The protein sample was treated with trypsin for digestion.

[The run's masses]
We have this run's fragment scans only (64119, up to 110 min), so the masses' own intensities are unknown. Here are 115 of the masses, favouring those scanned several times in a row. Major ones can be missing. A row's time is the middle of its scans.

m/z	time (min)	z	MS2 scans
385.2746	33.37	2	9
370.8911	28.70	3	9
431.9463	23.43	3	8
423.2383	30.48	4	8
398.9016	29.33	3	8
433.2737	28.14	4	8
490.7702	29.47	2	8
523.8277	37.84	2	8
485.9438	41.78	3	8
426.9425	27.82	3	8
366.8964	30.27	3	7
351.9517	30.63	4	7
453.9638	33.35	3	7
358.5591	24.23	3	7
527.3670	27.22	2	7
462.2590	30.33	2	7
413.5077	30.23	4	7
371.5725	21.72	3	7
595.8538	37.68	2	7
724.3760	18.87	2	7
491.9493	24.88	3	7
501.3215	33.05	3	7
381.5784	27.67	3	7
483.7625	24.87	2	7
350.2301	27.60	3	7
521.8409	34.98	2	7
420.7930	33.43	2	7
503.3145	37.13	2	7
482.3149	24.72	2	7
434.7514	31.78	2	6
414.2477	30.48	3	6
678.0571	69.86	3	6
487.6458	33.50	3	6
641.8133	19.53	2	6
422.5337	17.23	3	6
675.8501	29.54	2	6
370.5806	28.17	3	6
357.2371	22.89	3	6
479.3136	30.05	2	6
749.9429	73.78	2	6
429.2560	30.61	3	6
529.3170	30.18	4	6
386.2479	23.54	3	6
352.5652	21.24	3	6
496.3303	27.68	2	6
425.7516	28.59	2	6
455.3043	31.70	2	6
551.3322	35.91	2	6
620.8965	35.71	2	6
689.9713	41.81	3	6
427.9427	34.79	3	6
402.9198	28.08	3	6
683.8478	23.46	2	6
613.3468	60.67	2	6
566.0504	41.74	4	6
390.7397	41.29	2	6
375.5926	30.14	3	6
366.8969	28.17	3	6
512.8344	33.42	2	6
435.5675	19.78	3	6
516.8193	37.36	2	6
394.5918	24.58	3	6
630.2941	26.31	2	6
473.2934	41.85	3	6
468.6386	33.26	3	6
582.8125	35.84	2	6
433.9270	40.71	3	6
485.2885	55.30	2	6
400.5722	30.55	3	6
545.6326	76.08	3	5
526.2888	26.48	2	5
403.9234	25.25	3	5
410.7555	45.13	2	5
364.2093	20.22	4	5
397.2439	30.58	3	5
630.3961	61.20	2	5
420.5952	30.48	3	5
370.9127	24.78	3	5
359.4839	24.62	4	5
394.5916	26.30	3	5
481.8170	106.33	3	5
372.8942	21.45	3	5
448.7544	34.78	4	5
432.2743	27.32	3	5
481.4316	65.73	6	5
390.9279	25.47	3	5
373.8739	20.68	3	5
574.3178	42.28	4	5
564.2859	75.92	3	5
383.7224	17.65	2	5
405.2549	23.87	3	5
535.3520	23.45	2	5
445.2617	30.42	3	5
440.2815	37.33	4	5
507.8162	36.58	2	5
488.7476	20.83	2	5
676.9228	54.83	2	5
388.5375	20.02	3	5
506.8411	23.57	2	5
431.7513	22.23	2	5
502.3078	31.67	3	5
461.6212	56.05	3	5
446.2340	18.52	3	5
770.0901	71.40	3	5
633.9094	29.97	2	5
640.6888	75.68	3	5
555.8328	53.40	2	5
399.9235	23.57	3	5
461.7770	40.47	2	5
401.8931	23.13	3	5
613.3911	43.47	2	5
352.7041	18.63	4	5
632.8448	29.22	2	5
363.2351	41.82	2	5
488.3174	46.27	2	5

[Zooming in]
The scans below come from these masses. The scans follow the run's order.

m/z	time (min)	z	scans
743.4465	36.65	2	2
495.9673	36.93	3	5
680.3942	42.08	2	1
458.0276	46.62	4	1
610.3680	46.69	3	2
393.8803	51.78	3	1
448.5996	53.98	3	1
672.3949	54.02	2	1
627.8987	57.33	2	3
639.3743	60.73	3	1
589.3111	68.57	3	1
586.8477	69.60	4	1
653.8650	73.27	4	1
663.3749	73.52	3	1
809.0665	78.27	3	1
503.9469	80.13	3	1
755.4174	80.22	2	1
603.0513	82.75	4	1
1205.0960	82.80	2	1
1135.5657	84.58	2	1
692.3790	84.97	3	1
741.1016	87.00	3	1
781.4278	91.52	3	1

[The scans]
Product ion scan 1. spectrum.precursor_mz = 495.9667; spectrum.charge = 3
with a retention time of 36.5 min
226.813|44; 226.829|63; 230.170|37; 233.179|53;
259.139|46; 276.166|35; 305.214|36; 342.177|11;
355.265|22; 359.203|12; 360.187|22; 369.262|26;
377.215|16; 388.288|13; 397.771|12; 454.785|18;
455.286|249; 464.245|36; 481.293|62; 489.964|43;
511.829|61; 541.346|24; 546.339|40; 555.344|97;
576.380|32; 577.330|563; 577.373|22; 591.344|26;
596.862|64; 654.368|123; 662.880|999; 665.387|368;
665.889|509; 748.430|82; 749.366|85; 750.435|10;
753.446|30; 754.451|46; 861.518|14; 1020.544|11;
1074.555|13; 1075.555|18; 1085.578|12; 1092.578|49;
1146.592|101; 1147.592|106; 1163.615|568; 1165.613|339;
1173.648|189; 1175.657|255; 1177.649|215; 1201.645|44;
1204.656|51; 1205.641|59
Peaks accounted for: y2 276.17 | y3 377.22 | y4 464.25 | y5 577.33 | b1^2 369.26 | b2^2 397.77 | b3^2 455.29 | b4^2 511.83 | b5^2 555.34 | y2-NH3 259.14 | y3-H2O 359.20 | y3-NH3 360.19 | b5-H2O^2 546.34 | b6-H2O^2 596.86 | prec-H2O^3 489.96 | intact tag 305.21
Best hit: (tmtpro)-K(tmtpro)GDLSTTR
Estimated confidence: 99%

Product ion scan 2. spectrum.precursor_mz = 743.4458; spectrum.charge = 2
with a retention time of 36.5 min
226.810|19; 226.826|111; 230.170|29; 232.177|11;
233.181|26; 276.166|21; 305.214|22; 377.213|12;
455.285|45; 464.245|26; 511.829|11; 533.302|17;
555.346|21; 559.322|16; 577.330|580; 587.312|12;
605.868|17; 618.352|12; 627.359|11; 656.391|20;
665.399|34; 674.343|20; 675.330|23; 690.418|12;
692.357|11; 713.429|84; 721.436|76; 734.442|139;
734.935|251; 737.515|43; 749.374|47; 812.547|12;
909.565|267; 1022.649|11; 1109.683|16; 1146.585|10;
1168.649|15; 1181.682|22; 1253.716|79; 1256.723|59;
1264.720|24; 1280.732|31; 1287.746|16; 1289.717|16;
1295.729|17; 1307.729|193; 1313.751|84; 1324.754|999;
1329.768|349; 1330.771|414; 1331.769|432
The same neutral mass as scan 1, in a different charge state and at about the same time. The peaks in common include scan 1's b4^2, b5^2, y2, y3, y4 and y5.
Peaks accounted for: y2 276.17 | y3 377.21 | y4 464.25 | y5 577.33 | y6 692.36 | y7 749.37 | b1 737.52 | b3 909.57 | b4 1022.65 | b4^2 511.83 | b5 1109.68 | b5^2 555.35 | b6^2 605.87 | b7^2 656.39 | y5-H2O 559.32 | y6-H2O 674.34 | y6-NH3 675.33 | prec-H2O^2 734.44 | prec-NH3^2 734.94 | intact tag 305.21
Best hit: (tmtpro)-K(tmtpro)GDLSTTR
Estimated confidence: 99%

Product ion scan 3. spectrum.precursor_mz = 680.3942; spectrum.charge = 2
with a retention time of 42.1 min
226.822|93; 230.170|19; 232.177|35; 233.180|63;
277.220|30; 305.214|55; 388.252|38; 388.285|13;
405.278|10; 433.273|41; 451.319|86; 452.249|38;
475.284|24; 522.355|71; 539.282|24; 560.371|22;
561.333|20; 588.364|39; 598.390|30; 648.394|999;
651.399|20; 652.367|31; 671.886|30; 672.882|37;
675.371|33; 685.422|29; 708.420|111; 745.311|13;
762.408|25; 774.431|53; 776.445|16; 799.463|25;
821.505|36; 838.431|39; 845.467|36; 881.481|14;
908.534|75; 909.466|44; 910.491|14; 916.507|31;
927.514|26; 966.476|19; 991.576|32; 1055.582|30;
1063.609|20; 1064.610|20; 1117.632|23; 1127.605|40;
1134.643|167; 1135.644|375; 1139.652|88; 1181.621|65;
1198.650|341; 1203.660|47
Peaks accounted for: y1 451.32 | y2 522.36 | y3 651.40 | y4 708.42 | y5 821.51 | y6 908.53 | b1 452.25 | b2 539.28 | b3 652.37 | b5 838.43 | b6 909.47 | b2-CH4SO 475.28 | b3-CH4SO 588.36 | b5-CH4SO 774.43 | b6-CH4SO 845.47 | prec-CH4SO^2 648.39 | prec-NH3^2 671.89 | intact tag 305.21
Best hit: (tmtpro)-M(ox)SIGEAK(tmtpro)
Estimated confidence: 99%

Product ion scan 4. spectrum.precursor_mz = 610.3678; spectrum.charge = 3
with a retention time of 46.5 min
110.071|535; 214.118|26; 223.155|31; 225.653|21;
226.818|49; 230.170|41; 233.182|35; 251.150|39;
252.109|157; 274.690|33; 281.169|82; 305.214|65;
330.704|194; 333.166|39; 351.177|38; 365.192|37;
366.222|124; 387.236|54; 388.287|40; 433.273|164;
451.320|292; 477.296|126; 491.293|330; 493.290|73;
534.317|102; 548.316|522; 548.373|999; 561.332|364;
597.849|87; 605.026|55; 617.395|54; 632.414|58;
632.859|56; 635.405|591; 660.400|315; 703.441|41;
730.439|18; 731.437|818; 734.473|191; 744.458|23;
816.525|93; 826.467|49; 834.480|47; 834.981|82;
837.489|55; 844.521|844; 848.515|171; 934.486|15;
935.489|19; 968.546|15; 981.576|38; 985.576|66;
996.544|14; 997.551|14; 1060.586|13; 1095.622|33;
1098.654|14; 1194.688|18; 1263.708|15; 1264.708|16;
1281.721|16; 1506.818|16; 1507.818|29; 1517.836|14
Peaks accounted for: y1 451.32 | y2 548.37 | y2^2 274.69 | y3 635.41 | y4 734.47 | y5 848.52 | y6 985.58 | y6^2 493.29 | y7 1098.65 | b1 433.27 | b2 561.33 | b3 660.40 | b4 731.44 | b5 844.52 | b6 981.58 | b6^2 491.29 | b7 1095.62 | b7^2 548.32 | b8 1194.69 | b8^2 597.85 | b9 1281.72 | y3-H2O 617.40 | y6-NH3 968.55 | b9-H2O 1263.71 | b9-NH3 1264.71 | a4 703.44 | a5 816.53 | NV internal 214.12 | LH-CO internal 223.16 | LH internal 251.15 | HN internal 252.11 | HNV internal 351.18 | LHN internal 365.19 | imm(H) 110.07 | intact tag 305.21
Best hit: (tmtpro)-QQVALHNVSPK(tmtpro)
Estimated confidence: 65%
Alternative assignments: (tmtpro)-QQVAIHNVSPK(tmtpro), probability 35%

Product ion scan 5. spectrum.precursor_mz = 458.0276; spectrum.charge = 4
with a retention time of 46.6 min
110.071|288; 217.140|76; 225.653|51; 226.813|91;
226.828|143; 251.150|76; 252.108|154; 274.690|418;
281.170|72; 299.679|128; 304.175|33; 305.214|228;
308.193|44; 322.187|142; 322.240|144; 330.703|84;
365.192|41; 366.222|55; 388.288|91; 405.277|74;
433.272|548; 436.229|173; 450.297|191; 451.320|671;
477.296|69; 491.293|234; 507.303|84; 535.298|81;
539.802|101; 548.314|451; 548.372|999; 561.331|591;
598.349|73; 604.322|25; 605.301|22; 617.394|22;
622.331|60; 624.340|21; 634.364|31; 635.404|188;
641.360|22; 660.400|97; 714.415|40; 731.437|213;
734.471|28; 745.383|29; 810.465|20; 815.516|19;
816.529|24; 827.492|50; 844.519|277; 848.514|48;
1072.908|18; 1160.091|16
Peaks accounted for: y1 451.32 | y2 548.37 | y2^2 274.69 | y3 635.40 | y4 734.47 | y5 848.51 | b1 433.27 | b2 561.33 | b3 660.40 | b4 731.44 | b5 844.52 | b6^2 491.29 | b7^2 548.31 | b9^2 641.36 | y3-H2O 617.39 | b4-NH3 714.42 | b5-NH3 827.49 | b7-NH3^2 539.80 | a1 405.28 | a5 816.53 | LH internal 251.15 | HN internal 252.11 | ALH internal 322.19 | LHN internal 365.19 | ALHN internal 436.23 | imm(H) 110.07 | intact tag 305.21
Best hit: (tmtpro)-QQVALHNVSPK(tmtpro)
Estimated confidence: 65%
Alternative assignments: (tmtpro)-QQVAIHNVSPK(tmtpro), probability 35%

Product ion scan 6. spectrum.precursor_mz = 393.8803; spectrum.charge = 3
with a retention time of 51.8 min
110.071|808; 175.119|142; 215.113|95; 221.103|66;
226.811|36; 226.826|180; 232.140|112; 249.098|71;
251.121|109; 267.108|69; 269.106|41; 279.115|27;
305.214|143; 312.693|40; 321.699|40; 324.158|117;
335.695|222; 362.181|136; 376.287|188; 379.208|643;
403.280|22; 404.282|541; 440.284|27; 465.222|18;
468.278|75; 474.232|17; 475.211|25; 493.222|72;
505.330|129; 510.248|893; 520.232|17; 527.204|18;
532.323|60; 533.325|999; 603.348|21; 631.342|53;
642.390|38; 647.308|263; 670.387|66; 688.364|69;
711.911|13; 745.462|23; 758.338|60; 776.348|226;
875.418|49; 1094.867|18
Peaks accounted for: y1 175.12 | y2 232.14 | y3 379.21 | y4 510.25 | y5 647.31 | y5^2 324.16 | y6 776.35 | b1 404.28 | b2 533.33 | b3 670.39 | b3^2 335.70 | y2-NH3 215.11 | y3-NH3 362.18 | y4-NH3 493.22 | y6-H2O 758.34 | a1 376.29 | a2 505.33 | a3 642.39 | EH-H2O internal 249.10 | MF-CO internal 251.12 | EH internal 267.11 | HM internal 269.11 | MF internal 279.12 | imm(H) 110.07 | intact tag 305.21
Best hit: (tmtpro)-VEHMFGR
Estimated confidence: 99%

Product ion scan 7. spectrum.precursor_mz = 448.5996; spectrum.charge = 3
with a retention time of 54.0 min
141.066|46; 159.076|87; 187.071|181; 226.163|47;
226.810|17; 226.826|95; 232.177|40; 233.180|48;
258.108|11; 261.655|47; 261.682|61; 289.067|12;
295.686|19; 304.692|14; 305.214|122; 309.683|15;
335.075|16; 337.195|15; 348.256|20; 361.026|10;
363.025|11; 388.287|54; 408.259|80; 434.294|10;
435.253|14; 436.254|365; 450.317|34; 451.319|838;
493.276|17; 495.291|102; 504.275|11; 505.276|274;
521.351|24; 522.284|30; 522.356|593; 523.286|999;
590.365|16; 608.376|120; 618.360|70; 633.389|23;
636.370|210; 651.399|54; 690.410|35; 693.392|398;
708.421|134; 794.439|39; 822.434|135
Against scan 3, the neutral mass is about 16.00 Da lighter. Shared peaks include that scan's y1, y2, y3 and y4. Shifted by that mass: scan 3's b1 to 436.25, b2 to 523.29, b3 to 636.37, b5 to 822.43.
Peaks accounted for: y1 451.32 | y1^2 226.16 | y2 522.36 | y2^2 261.68 | y3 651.40 | y4 708.42 | b1 436.25 | b2 523.29 | b3 636.37 | b4 693.39 | b5 822.43 | y1-NH3 434.29 | y3-H2O 633.39 | y4-H2O 690.41 | b2-H2O 505.28 | b3-H2O 618.36 | a1 408.26 | a2 495.29 | a3 608.38 | a5 794.44 | GE-CO internal 159.08 | GE internal 187.07 | GEA internal 258.11 | intact tag 305.21
Best hit: (tmtpro)-MSIGEAK(tmtpro)
Estimated confidence: 99%

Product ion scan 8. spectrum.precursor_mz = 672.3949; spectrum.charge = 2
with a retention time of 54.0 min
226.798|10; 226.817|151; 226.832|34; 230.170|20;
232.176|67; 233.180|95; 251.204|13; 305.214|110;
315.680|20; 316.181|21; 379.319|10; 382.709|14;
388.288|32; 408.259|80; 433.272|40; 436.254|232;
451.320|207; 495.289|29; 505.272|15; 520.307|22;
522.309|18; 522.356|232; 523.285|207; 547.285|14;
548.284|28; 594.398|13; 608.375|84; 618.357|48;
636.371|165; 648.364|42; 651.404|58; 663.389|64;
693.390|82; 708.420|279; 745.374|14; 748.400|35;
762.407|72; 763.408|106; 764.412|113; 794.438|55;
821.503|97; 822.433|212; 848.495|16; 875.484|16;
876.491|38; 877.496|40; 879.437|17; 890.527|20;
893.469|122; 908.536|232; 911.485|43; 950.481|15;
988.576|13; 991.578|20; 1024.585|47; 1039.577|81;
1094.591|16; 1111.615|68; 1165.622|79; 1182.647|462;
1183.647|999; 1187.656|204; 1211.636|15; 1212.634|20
Same neutral mass as scan 7, in a different charge state and at about the same time. The peaks in common include scan 7's b2, b3, b4, b5, y1, y2, y3 and y4.
Peaks accounted for: y1 451.32 | y2 522.36 | y3 651.40 | y4 708.42 | y5 821.50 | y6 908.54 | b1 436.25 | b2 523.29 | b3 636.37 | b4 693.39 | b5 822.43 | b6 893.47 | y6-H2O 890.53 | b2-H2O 505.27 | b3-H2O 618.36 | a1 408.26 | a2 495.29 | a3 608.38 | a5 794.44 | prec-H2O^2 663.39 | intact tag 305.21
Best hit: (tmtpro)-MSIGEAK(tmtpro)
Estimated confidence: 99%

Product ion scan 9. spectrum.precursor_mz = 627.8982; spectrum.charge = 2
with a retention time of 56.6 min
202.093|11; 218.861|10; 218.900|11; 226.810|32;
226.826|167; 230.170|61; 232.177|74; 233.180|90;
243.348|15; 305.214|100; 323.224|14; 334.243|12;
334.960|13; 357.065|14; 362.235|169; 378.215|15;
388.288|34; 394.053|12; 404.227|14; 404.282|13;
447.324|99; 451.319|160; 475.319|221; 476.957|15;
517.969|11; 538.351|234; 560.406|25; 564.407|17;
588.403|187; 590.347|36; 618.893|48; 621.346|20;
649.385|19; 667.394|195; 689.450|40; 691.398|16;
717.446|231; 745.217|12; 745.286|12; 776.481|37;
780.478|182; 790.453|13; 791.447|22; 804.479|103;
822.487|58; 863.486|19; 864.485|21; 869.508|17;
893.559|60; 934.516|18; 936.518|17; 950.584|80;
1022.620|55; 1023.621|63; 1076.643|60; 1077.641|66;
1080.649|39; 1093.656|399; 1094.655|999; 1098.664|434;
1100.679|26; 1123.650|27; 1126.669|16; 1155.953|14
Peaks accounted for: no assignments
Best hit: no confident match

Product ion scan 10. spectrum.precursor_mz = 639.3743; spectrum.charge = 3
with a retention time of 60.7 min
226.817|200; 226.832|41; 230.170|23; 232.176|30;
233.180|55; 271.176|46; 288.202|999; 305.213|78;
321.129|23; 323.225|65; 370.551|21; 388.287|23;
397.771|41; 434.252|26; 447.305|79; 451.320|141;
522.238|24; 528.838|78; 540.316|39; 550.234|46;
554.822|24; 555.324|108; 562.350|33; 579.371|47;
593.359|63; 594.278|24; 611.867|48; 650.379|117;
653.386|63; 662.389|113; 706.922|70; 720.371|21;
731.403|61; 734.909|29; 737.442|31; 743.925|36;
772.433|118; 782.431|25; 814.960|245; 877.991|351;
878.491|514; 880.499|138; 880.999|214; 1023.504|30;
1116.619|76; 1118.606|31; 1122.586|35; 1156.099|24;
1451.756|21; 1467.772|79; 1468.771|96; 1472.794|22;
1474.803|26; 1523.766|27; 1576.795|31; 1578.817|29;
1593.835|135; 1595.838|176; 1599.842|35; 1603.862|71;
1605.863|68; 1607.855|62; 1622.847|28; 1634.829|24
Peaks accounted for: y2 288.20 | y6 731.40 | y8 1023.50 | y9 1122.59 | b2^2 397.77 | b3^2 447.31 | b4^2 528.84 | b5^2 593.36 | b6^2 650.38 | b7^2 706.92 | b9^2 814.96 | y2-NH3 271.18 | intact tag 305.21
Best hit: (tmtpro)-GK(tmtpro)VYENLTDIR
Estimated confidence: 99%

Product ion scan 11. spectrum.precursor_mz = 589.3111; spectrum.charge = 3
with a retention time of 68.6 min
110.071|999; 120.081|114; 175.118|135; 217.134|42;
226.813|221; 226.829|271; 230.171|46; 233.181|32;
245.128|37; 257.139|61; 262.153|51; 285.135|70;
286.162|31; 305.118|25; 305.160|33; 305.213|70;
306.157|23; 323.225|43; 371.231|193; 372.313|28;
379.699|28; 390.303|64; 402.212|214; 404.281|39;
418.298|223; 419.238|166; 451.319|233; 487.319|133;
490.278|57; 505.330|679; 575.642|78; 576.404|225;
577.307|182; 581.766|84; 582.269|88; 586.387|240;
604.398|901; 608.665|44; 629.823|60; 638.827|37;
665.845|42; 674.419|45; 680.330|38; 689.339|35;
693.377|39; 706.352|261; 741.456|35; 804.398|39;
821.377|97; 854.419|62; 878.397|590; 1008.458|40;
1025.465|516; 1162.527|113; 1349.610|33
Peaks accounted for: y1 175.12 | y3 419.24 | y4 490.28 | y5 577.31 | y6 706.35 | y7 821.38 | y8 878.40 | y9 1025.47 | y10 1162.53 | y10^2 581.77 | b1 418.30 | b2 505.33 | b3 604.40 | b4 741.46 | b4^2 371.23 | b9^2 638.83 | y2-NH3 305.16 | y3-NH3 402.21 | b2-H2O 487.32 | b3-H2O 586.39 | b9-H2O^2 629.82 | a1 390.30 | a3 576.40 | PF-CO internal 217.13 | PF internal 245.13 | HF-CO internal 257.14 | HF internal 285.14 | imm(H) 110.07 | imm(F) 120.08 | intact tag 305.21 | y10^2 isotope 582.27
Best hit: (tmtpro)-LSVHFGDESAPFR
Estimated confidence: 99%

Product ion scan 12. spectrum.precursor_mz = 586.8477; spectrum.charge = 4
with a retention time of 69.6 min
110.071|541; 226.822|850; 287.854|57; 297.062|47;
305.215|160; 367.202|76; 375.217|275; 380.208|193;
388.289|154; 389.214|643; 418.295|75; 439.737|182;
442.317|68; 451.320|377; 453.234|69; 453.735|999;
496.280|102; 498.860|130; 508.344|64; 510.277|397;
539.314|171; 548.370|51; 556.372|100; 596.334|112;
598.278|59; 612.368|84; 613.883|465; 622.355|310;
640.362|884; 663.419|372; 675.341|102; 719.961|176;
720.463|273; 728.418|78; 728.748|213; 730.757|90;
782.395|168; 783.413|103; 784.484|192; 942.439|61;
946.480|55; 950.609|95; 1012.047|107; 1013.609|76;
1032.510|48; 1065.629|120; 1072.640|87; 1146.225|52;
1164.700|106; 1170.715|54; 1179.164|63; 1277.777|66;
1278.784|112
Peaks accounted for: y1 451.32 | y2^2 442.32 | y3^2 498.86 | y4^2 556.37 | y5^2 613.88 | y6^2 663.42 | y7^2 719.96 | y8^2 784.48 | b2 539.31 | b3 640.36 | b4^2 389.21 | b5^2 453.74 | b6^2 510.28 | b3-H2O 622.36 | b4-H2O^2 380.21 | a3 612.37 | imm(H) 110.07 | intact tag 305.22 | y7^2 isotope 720.46
Best hit: (tmtpro)-FSTHELVDDLK(tmtpro)K(tmtpro)
Estimated confidence: 99%

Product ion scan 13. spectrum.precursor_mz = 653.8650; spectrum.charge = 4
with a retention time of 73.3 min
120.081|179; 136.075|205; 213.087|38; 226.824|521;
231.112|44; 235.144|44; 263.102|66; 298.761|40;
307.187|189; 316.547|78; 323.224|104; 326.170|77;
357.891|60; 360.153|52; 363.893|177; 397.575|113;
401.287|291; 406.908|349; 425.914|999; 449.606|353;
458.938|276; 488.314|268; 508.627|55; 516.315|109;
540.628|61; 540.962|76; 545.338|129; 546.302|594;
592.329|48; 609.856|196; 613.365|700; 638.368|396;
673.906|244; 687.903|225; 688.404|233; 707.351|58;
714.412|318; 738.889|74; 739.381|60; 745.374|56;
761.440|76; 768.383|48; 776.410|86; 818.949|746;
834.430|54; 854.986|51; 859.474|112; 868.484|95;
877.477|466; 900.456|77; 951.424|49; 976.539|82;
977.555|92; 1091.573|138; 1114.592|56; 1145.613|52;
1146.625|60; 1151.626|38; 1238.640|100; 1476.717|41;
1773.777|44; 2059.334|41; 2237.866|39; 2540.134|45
Peaks accounted for: y3 401.29 | y4 516.32 | y5 613.37 | y5^2 307.19 | y6 714.41 | y7 877.48 | y8 976.54 | y9 1091.57 | y10 1238.64 | b3^2 488.31 | b4^2 545.34 | b4^3 363.89 | b5^2 609.86 | b5^3 406.91 | b6^2 638.37 | b6^3 425.91 | b7^2 687.90 | b7^3 458.94 | b8^2 761.44 | b9^2 818.95 | b9^3 546.30 | b10^2 868.48 | y7-H2O 859.47 | PD internal 213.09 | FD internal 263.10 | PDI internal 326.17 | imm(F) 120.08 | imm(Y) 136.08 | b7^2 isotope 688.40
Best hit: (tmtpro)-K(tmtpro)THNQ(deam)GVFDVYTPDILR
Estimated confidence: 95%

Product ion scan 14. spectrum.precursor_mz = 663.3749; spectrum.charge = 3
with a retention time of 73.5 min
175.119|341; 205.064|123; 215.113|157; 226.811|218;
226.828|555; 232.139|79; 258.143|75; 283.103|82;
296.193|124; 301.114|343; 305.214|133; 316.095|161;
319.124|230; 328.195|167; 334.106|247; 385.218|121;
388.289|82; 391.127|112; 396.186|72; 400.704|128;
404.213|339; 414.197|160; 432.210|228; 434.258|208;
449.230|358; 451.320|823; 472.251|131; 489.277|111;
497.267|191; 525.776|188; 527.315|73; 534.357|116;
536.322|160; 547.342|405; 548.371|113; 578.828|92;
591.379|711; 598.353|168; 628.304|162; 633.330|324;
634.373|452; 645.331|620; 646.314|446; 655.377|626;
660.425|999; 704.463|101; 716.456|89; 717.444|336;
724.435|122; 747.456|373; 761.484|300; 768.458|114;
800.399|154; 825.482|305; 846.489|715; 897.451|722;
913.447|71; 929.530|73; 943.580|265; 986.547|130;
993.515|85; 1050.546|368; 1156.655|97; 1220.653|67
Peaks accounted for: y1 451.32 | y2 598.35 | y3 655.38 | y3^2 328.20 | y4 768.46 | y5 825.48 | b1 434.26 | b2 547.34 | b3 660.43 | b4 717.44 | b5 846.49 | b7 1050.55 | b9 1220.65 | y2-CH4SO 534.36 | y3-CH4SO 591.38 | y3-CH4SO^2 296.19 | y4-CH4SO 704.46 | y5-CH4SO 761.48 | b6-CH4SO 929.53 | b7-CH4SO 986.55 | b9-CH4SO 1156.66 | GEM(ox)-H2O internal 316.10 | GEM(ox) internal 334.11 | GEM(ox)G internal 391.13 | intact tag 305.21
Best hit: (tmtpro)-EILGEM(ox)GLGLGM(ox)K(tmtpro)
Estimated confidence: 99%

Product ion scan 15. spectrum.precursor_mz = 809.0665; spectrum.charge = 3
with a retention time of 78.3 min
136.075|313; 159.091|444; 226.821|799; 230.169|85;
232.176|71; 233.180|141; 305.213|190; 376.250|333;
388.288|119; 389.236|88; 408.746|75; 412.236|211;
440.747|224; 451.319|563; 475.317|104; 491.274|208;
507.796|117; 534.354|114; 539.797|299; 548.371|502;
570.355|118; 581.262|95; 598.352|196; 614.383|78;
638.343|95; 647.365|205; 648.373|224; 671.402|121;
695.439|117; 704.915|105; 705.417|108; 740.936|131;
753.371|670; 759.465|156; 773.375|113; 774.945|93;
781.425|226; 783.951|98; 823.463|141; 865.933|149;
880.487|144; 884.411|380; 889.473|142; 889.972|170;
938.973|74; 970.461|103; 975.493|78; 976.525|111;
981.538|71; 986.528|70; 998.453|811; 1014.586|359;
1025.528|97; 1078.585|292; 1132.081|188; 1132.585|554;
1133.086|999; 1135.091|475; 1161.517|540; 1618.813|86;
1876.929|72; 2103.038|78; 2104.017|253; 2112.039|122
Peaks accounted for: y1 451.32 | y2 598.35 | y4 823.46 | y4^2 412.24 | y5 880.49 | y5^2 440.75 | y6 981.54 | y7 1078.59 | y7^2 539.80 | b1 376.25 | b2 491.27 | b3 638.34 | b4 753.37 | b5 884.41 | b6 998.45 | b7 1161.52 | y2-CH4SO 534.35 | y4-CH4SO 759.47 | y5-CH4SO^2 408.75 | y7-CH4SO 1014.59 | y7-CH4SO^2 507.80 | a6 970.46 | imm(Y) 136.08 | imm(W) 159.09 | intact tag 305.21
Best hit: (tmtpro)-ADFDMNYWPTGPQM(ox)K(tmtpro)
Estimated confidence: 99%

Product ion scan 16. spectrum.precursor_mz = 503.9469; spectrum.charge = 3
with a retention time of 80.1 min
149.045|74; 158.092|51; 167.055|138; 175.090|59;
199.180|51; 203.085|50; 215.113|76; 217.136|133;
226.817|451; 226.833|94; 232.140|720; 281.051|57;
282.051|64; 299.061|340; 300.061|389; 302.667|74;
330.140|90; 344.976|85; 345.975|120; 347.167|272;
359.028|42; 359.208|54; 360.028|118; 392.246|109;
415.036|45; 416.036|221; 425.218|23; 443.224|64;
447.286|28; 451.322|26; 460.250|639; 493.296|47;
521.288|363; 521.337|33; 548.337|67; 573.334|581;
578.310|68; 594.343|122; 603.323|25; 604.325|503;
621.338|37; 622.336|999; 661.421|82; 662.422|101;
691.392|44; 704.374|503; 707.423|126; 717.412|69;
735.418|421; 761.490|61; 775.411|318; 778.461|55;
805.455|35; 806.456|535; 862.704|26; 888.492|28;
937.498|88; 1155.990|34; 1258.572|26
Peaks accounted for: y2 232.14 | y3 347.17 | y4 460.25 | y5 573.33 | y6 704.37 | y7 775.41 | y8 888.49 | b1 392.25 | b2 521.29 | b3 622.34 | b4 735.42 | b5 806.46 | b6 937.50 | y1-NH3 158.09 | y2-NH3 215.11 | y3-NH3 330.14 | y4-NH3 443.22 | b3-H2O 604.33 | b4-H2O 717.41 | a2 493.30 | a3 594.34 | a4 707.42 | a5 778.46 | AM-CO internal 175.09 | AM internal 203.09
Best hit: (tmtpro)-SETLAMIIDGR
Estimated confidence: 99%

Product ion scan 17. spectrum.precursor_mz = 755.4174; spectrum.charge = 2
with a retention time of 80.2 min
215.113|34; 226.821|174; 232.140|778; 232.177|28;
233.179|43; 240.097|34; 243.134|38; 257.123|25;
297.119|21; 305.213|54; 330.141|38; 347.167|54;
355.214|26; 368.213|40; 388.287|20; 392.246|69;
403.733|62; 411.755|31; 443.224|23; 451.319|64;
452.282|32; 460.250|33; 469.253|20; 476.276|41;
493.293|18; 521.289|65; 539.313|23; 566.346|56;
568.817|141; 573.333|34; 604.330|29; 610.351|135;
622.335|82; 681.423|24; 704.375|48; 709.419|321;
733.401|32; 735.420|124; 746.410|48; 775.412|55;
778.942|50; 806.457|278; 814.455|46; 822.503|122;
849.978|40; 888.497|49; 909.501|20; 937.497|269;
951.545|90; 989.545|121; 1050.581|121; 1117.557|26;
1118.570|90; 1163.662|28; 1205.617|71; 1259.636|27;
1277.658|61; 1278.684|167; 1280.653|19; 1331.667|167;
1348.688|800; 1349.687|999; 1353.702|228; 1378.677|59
The same neutral mass as scan 16, in a different charge state and at about the same time. Recurring here: that scan's b6, y2, y3, y4, y5, y6, y7 and y8.
Peaks accounted for: y2 232.14 | y3 347.17 | y4 460.25 | y5 573.33 | y6 704.38 | y7 775.41 | y8 888.50 | y9 989.55 | b1 392.25 | b2 521.29 | b3 622.34 | b4 735.42 | b5 806.46 | b6 937.50 | b7 1050.58 | b8 1163.66 | b9 1278.68 | y2-NH3 215.11 | y3-NH3 330.14 | y4-NH3 443.22 | b3-H2O 604.33 | a2 493.29 | a6 909.50 | prec-H2O^2 746.41 | intact tag 305.21
Best hit: (tmtpro)-SETLAMIIDGR
Estimated confidence: 99%
Probably mixed in: (tmtpro)-FSAVLEQGAIAAGSDDK(tmtpro)AIDK(tmtpro) [z=4] - y1 451.32 | b2 539.31 | y2 566.35 | b3 610.35 | b4 709.42 | b5 822.50 | b6 951.55

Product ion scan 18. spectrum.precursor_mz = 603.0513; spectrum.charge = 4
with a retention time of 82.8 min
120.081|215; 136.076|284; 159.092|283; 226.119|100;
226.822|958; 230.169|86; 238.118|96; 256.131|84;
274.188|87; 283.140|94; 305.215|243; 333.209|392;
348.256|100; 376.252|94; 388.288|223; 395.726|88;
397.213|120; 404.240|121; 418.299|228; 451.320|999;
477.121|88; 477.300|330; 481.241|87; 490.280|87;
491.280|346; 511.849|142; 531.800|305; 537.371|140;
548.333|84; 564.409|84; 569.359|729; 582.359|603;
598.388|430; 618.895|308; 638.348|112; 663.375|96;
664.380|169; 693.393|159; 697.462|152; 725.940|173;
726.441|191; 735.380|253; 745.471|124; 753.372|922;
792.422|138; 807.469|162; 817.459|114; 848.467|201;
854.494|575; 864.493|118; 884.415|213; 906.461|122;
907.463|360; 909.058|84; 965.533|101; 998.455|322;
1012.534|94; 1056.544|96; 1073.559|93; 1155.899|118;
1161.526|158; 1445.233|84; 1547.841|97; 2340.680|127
Compared with scan 15, the neutral mass is about 16.00 Da lighter. Recurring here: scan 15's b1, b2, b3, b4, b5, b6, b7 and y1. Moved by the same mass, divided by the ion's charge: that scan's y2 to 582.36, y4 to 807.47, y4^2 to 404.24, y5 to 864.49, y6 to 965.53.
Peaks accounted for: y1 451.32 | y2 582.36 | y4 807.47 | y4^2 404.24 | y5 864.49 | y6 965.53 | y7^2 531.80 | b1 376.25 | b2 491.28 | b3 638.35 | b4 753.37 | b5 884.42 | b6 998.46 | b7 1161.53 | y3-NH3 693.39 | y4-NH3^2 395.73 | a1 348.26 | PTG-H2O internal 238.12 | PTG internal 256.13 | GPQ internal 283.14 | PTGPQ internal 481.24 | imm(F) 120.08 | imm(Y) 136.08 | imm(W) 159.09 | intact tag 305.22
Best hit: (tmtpro)-ADFDMNYWPTGPQMK(tmtpro)
Estimated confidence: 99%

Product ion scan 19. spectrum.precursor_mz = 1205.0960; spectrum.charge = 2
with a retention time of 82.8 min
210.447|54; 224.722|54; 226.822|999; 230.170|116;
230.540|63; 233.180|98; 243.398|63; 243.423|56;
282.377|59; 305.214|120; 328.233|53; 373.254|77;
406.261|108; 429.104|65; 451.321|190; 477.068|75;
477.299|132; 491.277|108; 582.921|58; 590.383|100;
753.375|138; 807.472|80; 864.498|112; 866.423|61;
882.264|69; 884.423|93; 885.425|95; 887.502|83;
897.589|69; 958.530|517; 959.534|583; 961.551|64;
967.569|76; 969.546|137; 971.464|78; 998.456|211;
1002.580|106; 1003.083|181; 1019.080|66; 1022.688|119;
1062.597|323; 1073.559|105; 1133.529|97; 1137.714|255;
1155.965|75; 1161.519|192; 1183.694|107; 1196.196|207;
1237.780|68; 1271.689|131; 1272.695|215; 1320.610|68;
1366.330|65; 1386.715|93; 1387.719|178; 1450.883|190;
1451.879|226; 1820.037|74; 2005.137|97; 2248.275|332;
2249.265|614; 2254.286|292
The same neutral mass as scan 18, at another charge and at about the same time. Recurring here: scan 18's b2, b4, b5, b6, b7, y1, y4 and y5.
Peaks accounted for: y1 451.32 | y4 807.47 | y5 864.50 | y7 1062.60 | b2 491.28 | b4 753.38 | b5 884.42 | b6 998.46 | b7 1161.52 | a7 1133.53 | intact tag 305.21 | b5 isotope 885.43
Best hit: (tmtpro)-ADFDMNYWPTGPQMK(tmtpro)
Estimated confidence: 99%
Probably mixed in: (tmtpro)-TALK(tmtpro)DVVDAATNEVVVR [z=2] - y3 373.25 | b2 477.30 | b3 590.38 | y8 887.50 | y9 958.53 | b4 1022.69 | y10 1073.56 | b5 1137.71 | y12 1271.69 | b8 1450.88

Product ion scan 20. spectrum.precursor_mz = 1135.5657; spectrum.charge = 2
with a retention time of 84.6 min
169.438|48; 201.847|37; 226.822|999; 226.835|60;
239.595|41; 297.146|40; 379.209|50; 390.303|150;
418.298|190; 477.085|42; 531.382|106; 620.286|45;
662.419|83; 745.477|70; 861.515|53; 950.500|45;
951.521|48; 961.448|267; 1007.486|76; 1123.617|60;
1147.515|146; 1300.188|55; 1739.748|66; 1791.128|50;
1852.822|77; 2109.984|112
Peaks accounted for: y5 620.29 | y9 961.45 | y11 1147.52 | y16 1739.75 | y17 1852.82 | b1 418.30 | b2 531.38 | b3 662.42 | b5 861.52 | b7 1123.62 | a1 390.30
Best hit: (tmtpro)-IIMQAFDADGNAVMNEAR
Estimated confidence: 90%

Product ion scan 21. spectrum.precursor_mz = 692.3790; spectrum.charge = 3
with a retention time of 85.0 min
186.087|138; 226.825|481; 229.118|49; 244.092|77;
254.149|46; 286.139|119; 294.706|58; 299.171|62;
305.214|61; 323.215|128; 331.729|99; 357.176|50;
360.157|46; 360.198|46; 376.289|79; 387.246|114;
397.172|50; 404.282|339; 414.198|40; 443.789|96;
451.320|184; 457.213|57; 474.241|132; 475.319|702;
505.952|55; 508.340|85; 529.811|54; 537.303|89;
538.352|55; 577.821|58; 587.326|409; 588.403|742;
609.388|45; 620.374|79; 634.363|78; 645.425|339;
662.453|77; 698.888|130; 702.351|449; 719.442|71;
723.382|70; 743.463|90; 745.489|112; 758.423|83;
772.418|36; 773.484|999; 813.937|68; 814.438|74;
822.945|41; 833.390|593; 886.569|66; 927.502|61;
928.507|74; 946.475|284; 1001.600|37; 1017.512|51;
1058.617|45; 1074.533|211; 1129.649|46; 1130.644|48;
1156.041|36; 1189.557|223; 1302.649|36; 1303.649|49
Peaks accounted for: y3 360.20 | y4 474.24 | y5 587.33 | y6 702.35 | y7 833.39 | y8 946.48 | y9 1017.51 | y10 1074.53 | y11 1189.56 | y12 1302.65 | b1 404.28 | b2 475.32 | b3 588.40 | b4 645.43 | b5 773.48 | b6 886.57 | b7 1001.60 | b8 1058.62 | b9 1129.65 | y4-NH3 457.21 | a1 376.29 | a5 745.49 | GQ internal 186.09 | ID internal 229.12 | DGA internal 244.09 | IDG internal 286.14 | LGQ internal 299.17 | QID internal 357.18 | LMD internal 360.16 | GQID internal 414.20 | intact tag 305.21 | b9 isotope 1130.64 | y12 isotope 1303.65
Best hit: (tmtpro)-VALGQIDGALMDINNAR
Estimated confidence: 99%

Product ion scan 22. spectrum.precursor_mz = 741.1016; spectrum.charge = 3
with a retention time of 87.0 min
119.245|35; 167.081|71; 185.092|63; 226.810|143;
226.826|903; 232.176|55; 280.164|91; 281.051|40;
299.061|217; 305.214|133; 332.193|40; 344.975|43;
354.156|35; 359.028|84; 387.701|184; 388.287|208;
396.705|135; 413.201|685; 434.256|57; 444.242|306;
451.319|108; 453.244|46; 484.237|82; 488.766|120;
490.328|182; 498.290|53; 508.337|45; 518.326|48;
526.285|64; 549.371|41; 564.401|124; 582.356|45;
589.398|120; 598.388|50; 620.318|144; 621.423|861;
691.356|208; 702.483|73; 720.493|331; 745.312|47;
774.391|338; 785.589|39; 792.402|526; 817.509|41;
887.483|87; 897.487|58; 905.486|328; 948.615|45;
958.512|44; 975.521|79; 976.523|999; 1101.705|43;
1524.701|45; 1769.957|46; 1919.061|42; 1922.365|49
Peaks accounted for: y2 564.40 | y3 621.42 | y4 720.49 | b1 434.26 | b3 620.32 | b4 691.36 | b5 792.40 | b6 905.49 | b7 976.52 | y4-H2O 702.48 | b5-H2O 774.39 | b6-H2O 887.48 | b7-H2O 958.51 | PS-H2O internal 167.08 | PS internal 185.09 | PSLD internal 413.20 | GK(tmtpro) internal 490.33 | PSLDL internal 526.29 | VGK(tmtpro) internal 589.40 | intact tag 305.21
Best hit: (tmtpro)-EGEATLAPSLDLVGK(tmtpro)I
Estimated confidence: 99%

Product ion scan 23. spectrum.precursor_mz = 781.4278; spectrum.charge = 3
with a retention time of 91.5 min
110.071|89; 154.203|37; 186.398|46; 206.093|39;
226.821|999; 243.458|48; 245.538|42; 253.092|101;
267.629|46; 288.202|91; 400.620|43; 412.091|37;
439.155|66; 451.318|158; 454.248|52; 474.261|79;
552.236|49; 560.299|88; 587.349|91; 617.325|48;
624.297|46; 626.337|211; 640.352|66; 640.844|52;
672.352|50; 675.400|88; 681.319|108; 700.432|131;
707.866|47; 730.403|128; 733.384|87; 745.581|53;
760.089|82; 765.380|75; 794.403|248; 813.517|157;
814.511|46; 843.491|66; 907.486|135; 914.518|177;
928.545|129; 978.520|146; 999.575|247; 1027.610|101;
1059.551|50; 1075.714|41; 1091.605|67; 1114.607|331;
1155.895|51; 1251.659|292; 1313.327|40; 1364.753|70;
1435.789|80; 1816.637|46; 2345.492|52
Peaks accounted for: y2 288.20 | y4 474.26 | y5 587.35 | y6 700.43 | y7 813.52 | y8 928.55 | y9 999.58 | y10 1114.61 | y11 1251.66 | y11^2 626.34 | y12 1364.75 | y13 1435.79 | b3 624.30 | b4 681.32 | b5 794.40 | b6 907.49 | b7 978.52 | b8 1091.61 | b10^2 672.35 | b11^2 707.87 | b12^2 765.38 | y11-H2O^2 617.33 | b3-CH4SO 560.30 | b5-CH4SO 730.40 | b6-CH4SO 843.49 | b8-CH4SO 1027.61 | prec-CH4SO^3 760.09 | HD internal 253.09 | HDAD internal 439.16 | imm(H) 110.07
Best hit: (tmtpro)-M(ox)GN(deam)GLLAIHDADILLGELR
Estimated confidence: 98%

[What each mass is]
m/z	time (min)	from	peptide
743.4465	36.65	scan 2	(tmtpro)-K(tmtpro)GDLSTTR
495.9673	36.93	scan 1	(tmtpro)-K(tmtpro)GDLSTTR
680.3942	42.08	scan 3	(tmtpro)-M(ox)SIGEAK(tmtpro)
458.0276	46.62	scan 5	(tmtpro)-QQVALHNVSPK(tmtpro) (I or L uncertain)
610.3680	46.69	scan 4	(tmtpro)-QQVALHNVSPK(tmtpro) (I or L uncertain)
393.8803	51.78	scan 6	(tmtpro)-VEHMFGR
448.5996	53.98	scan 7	(tmtpro)-MSIGEAK(tmtpro)
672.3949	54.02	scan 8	(tmtpro)-MSIGEAK(tmtpro)
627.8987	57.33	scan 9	unknown
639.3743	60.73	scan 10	(tmtpro)-GK(tmtpro)VYENLTDIR
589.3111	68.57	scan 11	(tmtpro)-LSVHFGDESAPFR
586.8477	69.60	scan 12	(tmtpro)-FSTHELVDDLK(tmtpro)K(tmtpro)
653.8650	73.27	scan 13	(tmtpro)-K(tmtpro)THNQ(deam)GVFDVYTPDILR
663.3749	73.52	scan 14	(tmtpro)-EILGEM(ox)GLGLGM(ox)K(tmtpro)
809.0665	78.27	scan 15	(tmtpro)-ADFDMNYWPTGPQM(ox)K(tmtpro)
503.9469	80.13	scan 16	(tmtpro)-SETLAMIIDGR
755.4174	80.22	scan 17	(tmtpro)-SETLAMIIDGR
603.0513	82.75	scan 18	(tmtpro)-ADFDMNYWPTGPQMK(tmtpro)
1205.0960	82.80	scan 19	(tmtpro)-ADFDMNYWPTGPQMK(tmtpro)
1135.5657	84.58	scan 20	(tmtpro)-IIMQAFDADGNAVMNEAR
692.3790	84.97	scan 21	(tmtpro)-VALGQIDGALMDINNAR
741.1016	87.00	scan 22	(tmtpro)-EGEATLAPSLDLVGK(tmtpro)I
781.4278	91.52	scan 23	(tmtpro)-M(ox)GN(deam)GLLAIHDADILLGELR